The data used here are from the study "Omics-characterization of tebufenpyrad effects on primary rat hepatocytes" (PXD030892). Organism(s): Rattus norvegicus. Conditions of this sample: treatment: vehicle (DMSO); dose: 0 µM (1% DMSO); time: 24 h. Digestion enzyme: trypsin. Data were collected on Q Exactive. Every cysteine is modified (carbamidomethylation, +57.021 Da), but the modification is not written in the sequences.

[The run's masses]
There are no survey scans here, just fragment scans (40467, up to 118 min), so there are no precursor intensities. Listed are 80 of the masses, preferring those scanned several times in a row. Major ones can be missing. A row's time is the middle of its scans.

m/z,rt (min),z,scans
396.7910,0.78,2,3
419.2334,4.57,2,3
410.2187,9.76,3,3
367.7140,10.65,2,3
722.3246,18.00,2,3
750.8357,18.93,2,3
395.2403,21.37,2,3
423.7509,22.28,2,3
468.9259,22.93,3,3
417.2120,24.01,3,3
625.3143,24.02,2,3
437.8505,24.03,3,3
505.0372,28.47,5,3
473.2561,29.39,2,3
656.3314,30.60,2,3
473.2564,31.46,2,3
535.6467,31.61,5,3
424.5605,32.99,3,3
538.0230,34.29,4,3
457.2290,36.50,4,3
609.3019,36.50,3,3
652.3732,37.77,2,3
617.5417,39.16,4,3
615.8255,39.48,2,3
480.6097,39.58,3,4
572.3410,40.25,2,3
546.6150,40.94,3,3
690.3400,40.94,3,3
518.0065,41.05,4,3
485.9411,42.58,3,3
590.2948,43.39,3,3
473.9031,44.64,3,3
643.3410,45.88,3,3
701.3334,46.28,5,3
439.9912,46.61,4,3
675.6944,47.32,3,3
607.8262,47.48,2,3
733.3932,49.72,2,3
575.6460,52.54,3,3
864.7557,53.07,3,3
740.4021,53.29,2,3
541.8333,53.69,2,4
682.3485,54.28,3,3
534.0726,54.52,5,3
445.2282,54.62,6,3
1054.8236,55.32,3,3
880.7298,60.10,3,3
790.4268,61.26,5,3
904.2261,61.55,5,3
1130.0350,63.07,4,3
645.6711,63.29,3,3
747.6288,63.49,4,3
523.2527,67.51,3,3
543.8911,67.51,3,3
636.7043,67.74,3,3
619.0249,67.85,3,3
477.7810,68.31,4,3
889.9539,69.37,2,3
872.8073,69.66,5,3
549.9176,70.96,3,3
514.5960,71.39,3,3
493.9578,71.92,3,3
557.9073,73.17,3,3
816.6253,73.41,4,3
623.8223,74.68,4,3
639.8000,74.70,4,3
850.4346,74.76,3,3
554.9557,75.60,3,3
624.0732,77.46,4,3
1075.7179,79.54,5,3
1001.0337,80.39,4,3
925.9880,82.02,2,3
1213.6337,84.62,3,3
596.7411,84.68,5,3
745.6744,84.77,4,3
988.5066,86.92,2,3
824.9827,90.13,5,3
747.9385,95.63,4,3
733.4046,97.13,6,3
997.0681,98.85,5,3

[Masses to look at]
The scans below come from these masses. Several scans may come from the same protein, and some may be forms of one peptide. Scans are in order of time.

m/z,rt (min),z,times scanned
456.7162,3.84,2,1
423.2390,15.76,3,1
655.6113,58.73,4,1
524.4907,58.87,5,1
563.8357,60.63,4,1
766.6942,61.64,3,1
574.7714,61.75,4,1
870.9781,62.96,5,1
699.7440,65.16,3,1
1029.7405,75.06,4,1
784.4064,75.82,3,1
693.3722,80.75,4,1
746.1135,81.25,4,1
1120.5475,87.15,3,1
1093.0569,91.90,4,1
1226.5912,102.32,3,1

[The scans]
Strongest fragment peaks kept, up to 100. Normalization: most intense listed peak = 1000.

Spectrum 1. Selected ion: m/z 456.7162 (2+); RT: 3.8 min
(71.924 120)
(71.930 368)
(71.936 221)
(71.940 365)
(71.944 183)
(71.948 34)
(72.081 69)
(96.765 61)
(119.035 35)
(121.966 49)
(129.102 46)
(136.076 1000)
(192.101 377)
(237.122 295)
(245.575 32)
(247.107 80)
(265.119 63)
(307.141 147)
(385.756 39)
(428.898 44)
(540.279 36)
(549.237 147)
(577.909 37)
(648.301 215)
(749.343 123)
Annotated peaks: 307.141 (y2); 549.237 (y4); 648.301 (y5); 265.119 (b2); 129.102 (y1-H2O); 247.107 (b2-H2O); 237.122 (a2); 72.081 (V immonium); 136.076 (Y immonium)
Assignment: YTVNQCK
Conf.: 90%
Source protein: Ceruloplasmin (Cp, P13635)

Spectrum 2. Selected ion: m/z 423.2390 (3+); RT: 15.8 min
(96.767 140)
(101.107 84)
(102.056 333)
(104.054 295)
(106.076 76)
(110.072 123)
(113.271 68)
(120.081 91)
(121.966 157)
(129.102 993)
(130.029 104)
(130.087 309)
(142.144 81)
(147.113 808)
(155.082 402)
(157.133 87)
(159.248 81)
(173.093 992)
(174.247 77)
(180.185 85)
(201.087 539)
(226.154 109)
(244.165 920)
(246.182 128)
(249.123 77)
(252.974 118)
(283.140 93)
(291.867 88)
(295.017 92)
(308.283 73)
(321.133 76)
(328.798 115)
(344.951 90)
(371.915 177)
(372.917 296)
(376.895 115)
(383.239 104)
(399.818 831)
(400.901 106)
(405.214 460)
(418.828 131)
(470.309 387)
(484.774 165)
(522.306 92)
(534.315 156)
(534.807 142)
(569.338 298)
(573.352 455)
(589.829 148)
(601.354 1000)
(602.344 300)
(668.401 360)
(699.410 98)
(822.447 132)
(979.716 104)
Annotated peaks: 147.113 (y1); 246.182 (y2); 383.239 (y3); 569.338 (y5); 668.401 (y6); 484.774 (y9++); 534.315 (y10++); 201.087 (b2); 129.102 (y1-H2O); 130.087 (y1-NH3); 589.829 (y11-H2O++); 173.093 (a2); 101.107 (K immonium); 102.056 (E immonium); 110.072 (H immonium)
Assignment: AEVGDKVSVHVK
Conf.: 99%
Source protein: Ceruloplasmin (Cp, P13635)

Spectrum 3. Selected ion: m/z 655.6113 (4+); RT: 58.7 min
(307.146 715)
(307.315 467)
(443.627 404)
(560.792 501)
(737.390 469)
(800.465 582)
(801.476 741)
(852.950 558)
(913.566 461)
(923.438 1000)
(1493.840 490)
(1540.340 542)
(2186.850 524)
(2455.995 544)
Annotated peaks: 307.146 (y2); 800.465 (y7); 913.566 (y8); 737.390 (b6); 923.438 (b8); 852.950 (b16++); 801.476 (y7 13C)
Assignment: IYHSHVDAPKDIASGLIGPLILCK picked at isotope +2
Conf.: 60%
Source protein: Ceruloplasmin (Cp, P13635), if the peptide is right

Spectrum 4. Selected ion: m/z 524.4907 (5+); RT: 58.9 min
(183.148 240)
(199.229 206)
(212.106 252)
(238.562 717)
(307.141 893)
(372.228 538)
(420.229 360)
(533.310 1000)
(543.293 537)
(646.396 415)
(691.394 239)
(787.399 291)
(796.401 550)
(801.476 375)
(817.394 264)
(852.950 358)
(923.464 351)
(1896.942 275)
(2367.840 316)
Annotated peaks: 307.141 (y2); 420.229 (y3); 533.310 (y4); 646.396 (y5); 372.228 (y6++); 796.401 (b15++); 852.950 (b16++); 787.399 (b15-H2O++)
Assignment: IYHSHVDAPKDIASGLIGPLILCK picked at isotope +1
Conf.: 90%
Source protein: Ceruloplasmin (Cp, P13635)

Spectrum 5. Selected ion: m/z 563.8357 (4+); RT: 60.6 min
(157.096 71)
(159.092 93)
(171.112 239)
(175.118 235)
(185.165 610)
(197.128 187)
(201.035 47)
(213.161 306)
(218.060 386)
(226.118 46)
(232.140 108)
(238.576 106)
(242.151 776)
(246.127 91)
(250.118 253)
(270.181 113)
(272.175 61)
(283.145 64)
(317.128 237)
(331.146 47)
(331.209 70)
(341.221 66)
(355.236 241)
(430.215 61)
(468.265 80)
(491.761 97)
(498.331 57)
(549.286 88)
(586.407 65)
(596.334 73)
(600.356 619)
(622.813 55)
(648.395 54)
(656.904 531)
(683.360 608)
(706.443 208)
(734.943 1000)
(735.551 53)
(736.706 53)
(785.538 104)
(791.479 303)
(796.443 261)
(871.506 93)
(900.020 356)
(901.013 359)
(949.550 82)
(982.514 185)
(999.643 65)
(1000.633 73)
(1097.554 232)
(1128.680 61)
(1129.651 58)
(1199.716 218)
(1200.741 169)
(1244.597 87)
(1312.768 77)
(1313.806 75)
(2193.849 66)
Annotated peaks: 175.118 (y1); 586.407 (y5); 785.538 (y7); 999.643 (y9); 1128.680 (y10); 1199.716 (y11); 600.356 (y11++); 656.904 (y12++); 706.443 (y13++); 734.943 (y14++); 871.506 (y16++); 900.020 (y17++); 949.550 (y18++); 242.151 (b3); 355.236 (b4); 648.395 (y12-NH3++); 157.096 (internal VG); 171.112 (internal AV); 185.165 (internal VI-CO); 213.161 (internal VI); 218.060 (internal GC); 270.181 (internal IVG); 317.128 (internal VGC); 331.146 (internal GCI); 341.221 (internal GVIA); 430.215 (internal IVGC)
Assignment: AAVIVGCIGVIAEVDKAALVKR
Conf.: 99%
Source protein: Urocanate hydratase (Uroc1, D3ZIC2)

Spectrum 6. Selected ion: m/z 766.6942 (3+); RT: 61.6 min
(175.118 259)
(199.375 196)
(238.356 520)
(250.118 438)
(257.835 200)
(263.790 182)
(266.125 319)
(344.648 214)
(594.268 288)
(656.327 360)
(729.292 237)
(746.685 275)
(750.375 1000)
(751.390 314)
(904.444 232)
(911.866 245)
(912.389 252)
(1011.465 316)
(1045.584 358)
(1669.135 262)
Annotated peaks: 175.118 (y1); 656.327 (y5); 594.268 (y10++); 266.125 (b2); 750.375 (b6)
Assignment: HQQGWLMEVTDSLDHCIAR picked at isotope +2
Conf.: 90%
Source protein: Urocanate hydratase (Uroc1, D3ZIC2)

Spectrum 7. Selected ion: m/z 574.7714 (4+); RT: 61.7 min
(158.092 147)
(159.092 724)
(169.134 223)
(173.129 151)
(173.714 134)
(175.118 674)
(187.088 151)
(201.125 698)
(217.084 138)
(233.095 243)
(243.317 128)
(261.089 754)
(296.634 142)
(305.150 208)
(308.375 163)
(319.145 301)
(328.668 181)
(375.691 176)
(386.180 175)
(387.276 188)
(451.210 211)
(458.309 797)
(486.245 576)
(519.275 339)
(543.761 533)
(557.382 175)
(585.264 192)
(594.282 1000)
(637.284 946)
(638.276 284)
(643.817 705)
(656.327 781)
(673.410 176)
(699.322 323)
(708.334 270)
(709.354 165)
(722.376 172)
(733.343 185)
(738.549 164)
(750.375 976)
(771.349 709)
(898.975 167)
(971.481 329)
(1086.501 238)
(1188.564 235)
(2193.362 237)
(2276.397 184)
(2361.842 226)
Annotated peaks: 175.118 (y1); 519.275 (y4); 656.327 (y5); 328.668 (y5++); 771.349 (y6); 386.180 (y6++); 971.481 (y8); 486.245 (y8++); 1086.501 (y9); 543.761 (y9++); 594.282 (y10++); 643.817 (y11++); 708.334 (y12++); 451.210 (b4); 637.284 (b5); 319.145 (b5++); 750.375 (b6); 375.691 (b6++); 158.092 (y1-NH3); 585.264 (y10-H2O++); 699.322 (y12-H2O++); 733.343 (b6-NH3); 722.376 (a6); 173.129 (internal VT-CO); 201.125 (internal VT); 217.084 (internal TD); 159.092 (W immonium)
Assignment: HQQGWLMEVTDSLDHCIAR
Conf.: 99%
Source protein: Urocanate hydratase (Uroc1, D3ZIC2)

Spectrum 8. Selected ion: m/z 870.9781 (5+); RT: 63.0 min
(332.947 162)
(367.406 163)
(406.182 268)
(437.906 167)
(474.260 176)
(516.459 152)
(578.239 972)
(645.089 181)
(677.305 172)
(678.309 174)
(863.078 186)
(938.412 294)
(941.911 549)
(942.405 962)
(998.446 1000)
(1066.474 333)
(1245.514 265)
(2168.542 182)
Annotated peaks: 406.182 (y3); 578.239 (y5); 677.305 (y6); 938.412 (y8); 1066.474 (y9); 941.911 (b17++); 998.446 (b18++); 678.309 (y6 13C); 942.405 (b17++ 13C)
Assignment: DHHDVSGTDSPFRETSNIYDGSAFCADMAVQNFVGDACR picked at isotope +2
Conf.: 60%
Source protein: Urocanate hydratase (Uroc1, D3ZIC2), if the peptide is right

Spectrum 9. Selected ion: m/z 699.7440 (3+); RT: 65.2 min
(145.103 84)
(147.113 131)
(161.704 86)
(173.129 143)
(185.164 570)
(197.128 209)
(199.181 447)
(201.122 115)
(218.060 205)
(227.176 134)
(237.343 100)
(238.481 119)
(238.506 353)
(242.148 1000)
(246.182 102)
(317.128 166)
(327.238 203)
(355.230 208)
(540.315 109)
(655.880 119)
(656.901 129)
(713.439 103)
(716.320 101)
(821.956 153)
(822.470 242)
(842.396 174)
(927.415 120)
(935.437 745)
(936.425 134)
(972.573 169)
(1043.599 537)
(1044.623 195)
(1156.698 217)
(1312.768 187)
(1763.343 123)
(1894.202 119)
Annotated peaks: 147.113 (y1); 246.182 (y2); 972.573 (y9); 1043.599 (y10); 1156.698 (y11); 1312.768 (y13); 656.901 (y13++); 713.439 (y14++); 821.956 (y16++); 242.148 (b3); 355.230 (b4); 327.238 (a4); 317.128 (internal VGC)
Assignment: AAVIVGCIGVIAEVDKAALVK picked at isotope +1
Conf.: 99%
Source protein: Urocanate hydratase (Uroc1, D3ZIC2)

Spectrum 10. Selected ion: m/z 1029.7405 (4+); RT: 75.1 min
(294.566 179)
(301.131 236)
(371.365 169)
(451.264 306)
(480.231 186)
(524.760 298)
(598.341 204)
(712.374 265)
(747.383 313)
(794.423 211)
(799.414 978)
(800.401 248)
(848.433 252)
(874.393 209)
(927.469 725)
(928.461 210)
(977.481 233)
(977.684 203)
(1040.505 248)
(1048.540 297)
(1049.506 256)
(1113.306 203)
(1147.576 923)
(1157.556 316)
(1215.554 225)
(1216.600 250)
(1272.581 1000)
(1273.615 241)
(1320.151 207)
Annotated peaks: 451.264 (y3); 598.341 (y4); 712.374 (y5); 799.414 (y6); 927.469 (y7); 1157.556 (y9); 1272.581 (y10); 301.131 (b2); 747.383 (b6); 848.433 (b7); 977.481 (b8); 524.760 (b9++); 1147.576 (b10); 480.231 (b8-H2O++)
Assignment: HYYIGITEAVWDYASGSEEKELISVDTEQSNFYLR picked at isotope +3
Conf.: 90%
Source protein: Ceruloplasmin (Cp, P13635)

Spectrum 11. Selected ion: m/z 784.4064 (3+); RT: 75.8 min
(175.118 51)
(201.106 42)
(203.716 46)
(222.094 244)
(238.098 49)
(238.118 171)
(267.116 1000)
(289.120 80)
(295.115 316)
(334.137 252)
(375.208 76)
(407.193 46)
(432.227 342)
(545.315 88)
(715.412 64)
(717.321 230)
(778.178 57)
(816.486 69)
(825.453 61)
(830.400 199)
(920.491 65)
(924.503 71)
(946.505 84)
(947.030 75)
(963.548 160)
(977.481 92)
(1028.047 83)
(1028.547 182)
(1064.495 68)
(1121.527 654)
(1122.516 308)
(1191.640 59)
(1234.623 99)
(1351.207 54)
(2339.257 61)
Annotated peaks: 375.208 (y3); 432.227 (y4); 545.315 (y5); 715.412 (y7); 963.548 (y9); 1191.640 (y11); 946.505 (y18++); 1028.047 (y19++); 295.115 (b2); 267.116 (a2); 407.193 (internal YSGV); 1028.547 (y19++ 13C)
Assignment: MYYSGVDLTKDIFTGLIGPMK picked at isotope +2
Conf.: 90%
Source protein: Ceruloplasmin (Cp, P13635)

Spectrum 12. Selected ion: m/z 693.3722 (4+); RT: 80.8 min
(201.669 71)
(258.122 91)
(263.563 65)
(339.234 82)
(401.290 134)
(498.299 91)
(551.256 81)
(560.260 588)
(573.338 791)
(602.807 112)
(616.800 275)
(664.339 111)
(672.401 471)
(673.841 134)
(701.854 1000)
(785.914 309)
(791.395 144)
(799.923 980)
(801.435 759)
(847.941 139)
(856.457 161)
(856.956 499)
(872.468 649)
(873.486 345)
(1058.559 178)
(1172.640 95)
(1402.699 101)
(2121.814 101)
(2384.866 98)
Annotated peaks: 401.290 (y3); 573.338 (y5); 672.401 (y6); 801.435 (y7); 872.468 (y8); 1058.559 (y9); 560.260 (b10++); 616.800 (b11++); 1402.699 (b13); 701.854 (b13++); 799.923 (b15++); 856.457 (b16++); 498.299 (y4-H2O); 551.256 (b10-H2O++); 664.339 (b12-H2O++); 791.395 (b15-NH3++); 847.941 (b16-NH3++); 258.122 (internal WA); 856.956 (b16++ 13C)
Assignment: QRGPDEEHLGILGPVIWAEVGDIIR picked at isotope +1
Conf.: 90%
Source protein: a variant or close relative of Ceruloplasmin (Cp, P13635)

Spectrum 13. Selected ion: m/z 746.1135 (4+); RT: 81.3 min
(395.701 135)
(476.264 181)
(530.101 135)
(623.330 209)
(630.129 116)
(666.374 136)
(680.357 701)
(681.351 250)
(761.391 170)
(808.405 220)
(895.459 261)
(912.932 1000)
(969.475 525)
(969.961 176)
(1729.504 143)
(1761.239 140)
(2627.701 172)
Annotated peaks: 476.264 (y4); 623.330 (y5); 680.357 (y6); 808.405 (y7); 895.459 (y8); 761.391 (b12++); 912.932 (b15++); 969.475 (b16++)
Assignment: TEFRYPSYVQHIMGDIFSQGFGPFR picked at isotope +2
Conf.: 90%
Source protein: Urocanate hydratase (Uroc1, D3ZIC2)

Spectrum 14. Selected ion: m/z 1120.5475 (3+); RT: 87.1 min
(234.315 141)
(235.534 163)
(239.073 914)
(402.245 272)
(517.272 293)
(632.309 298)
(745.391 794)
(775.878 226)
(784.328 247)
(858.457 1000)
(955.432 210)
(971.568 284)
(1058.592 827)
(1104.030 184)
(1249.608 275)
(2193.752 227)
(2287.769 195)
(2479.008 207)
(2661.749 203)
Annotated peaks: 402.245 (y3); 517.272 (y4); 632.309 (y5); 745.391 (y6); 858.457 (y7); 971.568 (y8); 1058.592 (y9); 1249.608 (b10); 1104.030 (y19-NH3++); 775.878 (b13-H2O++)
Assignment: (pyro)-QKDVDKEFYLFATVFDENESLLLDDNIR
Conf.: 90%
Source protein: Ceruloplasmin (Cp, P13635)

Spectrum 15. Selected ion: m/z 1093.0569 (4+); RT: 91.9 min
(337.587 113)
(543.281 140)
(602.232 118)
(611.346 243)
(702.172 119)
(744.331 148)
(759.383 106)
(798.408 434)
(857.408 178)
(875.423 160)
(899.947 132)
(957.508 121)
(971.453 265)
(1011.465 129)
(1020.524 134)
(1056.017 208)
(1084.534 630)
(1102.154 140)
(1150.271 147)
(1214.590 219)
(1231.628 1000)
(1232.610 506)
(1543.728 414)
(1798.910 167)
Annotated peaks: 1543.728 (y12); 744.331 (b6); 857.408 (b7); 971.453 (b8); 1084.534 (b9); 1231.628 (b10); 1011.465 (y17-NH3++); 1214.590 (b10-NH3); 798.408 (b14-H2O++)
Assignment: NYHTDIINLFPATLIDVSMVAQNPGVWMLSCQNLNHLK picked at isotope +2
Conf.: 40%
Alternatives: NYHTDIINLFPATLIDVSMVAQN(deam)PGVWMLSCQNLNHLK picked at isotope +1, 15%
Deamidation and a 13C precursor both add about 1 Da.
Source protein: Ceruloplasmin (Cp, P13635), if the peptide is right

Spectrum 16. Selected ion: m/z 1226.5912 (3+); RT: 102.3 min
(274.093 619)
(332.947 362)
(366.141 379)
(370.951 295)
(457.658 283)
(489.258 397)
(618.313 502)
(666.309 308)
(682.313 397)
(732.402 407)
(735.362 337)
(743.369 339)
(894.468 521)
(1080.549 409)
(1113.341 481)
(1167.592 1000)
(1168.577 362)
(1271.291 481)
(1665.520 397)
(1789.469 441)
Annotated peaks: 618.313 (y5); 894.468 (y7); 1080.549 (y8); 1167.592 (y9); 743.369 (b6)
Assignment: EKEENIDQEFVLMFSVVDENLSWYLEDNIK picked at isotope +2
Conf.: 55%
Source protein: Ceruloplasmin (Cp, P13635), if the peptide is right

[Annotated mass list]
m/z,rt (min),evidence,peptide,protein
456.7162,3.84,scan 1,YTVNQCK,Cp
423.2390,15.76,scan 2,AEVGDKVSVHVK,Cp
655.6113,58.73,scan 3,IYHSHVDAPKDIASGLIGPLILCK picked at isotope +2 (uncertain),"Cp, if the peptide is right"
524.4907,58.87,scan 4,IYHSHVDAPKDIASGLIGPLILCK picked at isotope +1,Cp
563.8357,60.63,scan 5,AAVIVGCIGVIAEVDKAALVKR,Uroc1
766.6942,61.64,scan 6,HQQGWLMEVTDSLDHCIAR picked at isotope +2,Uroc1
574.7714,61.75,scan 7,HQQGWLMEVTDSLDHCIAR,Uroc1
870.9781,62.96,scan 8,DHHDVSGTDSPFRETSNIYDGSAFCADMAVQNFVGDACR picked at isotope +2 (uncertain),"Uroc1, if the peptide is right"
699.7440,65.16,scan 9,AAVIVGCIGVIAEVDKAALVK picked at isotope +1,Uroc1
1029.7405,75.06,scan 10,HYYIGITEAVWDYASGSEEKELISVDTEQSNFYLR picked at isotope +3,Cp
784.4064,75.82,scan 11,MYYSGVDLTKDIFTGLIGPMK picked at isotope +2,Cp
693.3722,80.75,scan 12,QRGPDEEHLGILGPVIWAEVGDIIR picked at isotope +1,a variant or close relative of Cp
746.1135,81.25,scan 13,TEFRYPSYVQHIMGDIFSQGFGPFR picked at isotope +2,Uroc1
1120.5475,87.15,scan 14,(pyro)-QKDVDKEFYLFATVFDENESLLLDDNIR,Cp
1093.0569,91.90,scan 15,NYHTDIINLFPATLIDVSMVAQNPGVWMLSCQNLNHLK picked at isotope +2 (only a guess),"Cp, if the peptide is right"
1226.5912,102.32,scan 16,EKEENIDQEFVLMFSVVDENLSWYLEDNIK picked at isotope +2 (uncertain),"Cp, if the peptide is right"

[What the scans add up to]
- Scans 1, 2, 4, 10, 11, 12 and 14: 7 peptides of Ceruloplasmin (Cp, P13635) or of its close relatives. Scans 3, 15 and 16 may belong here too.
- Scans 5, 6, 7, 9 and 13: 4 peptides of Urocanate hydratase (Uroc1, D3ZIC2). These scans cover residues 259-299 and 426-450 of its 676 residues. Scan 8 may belong here too.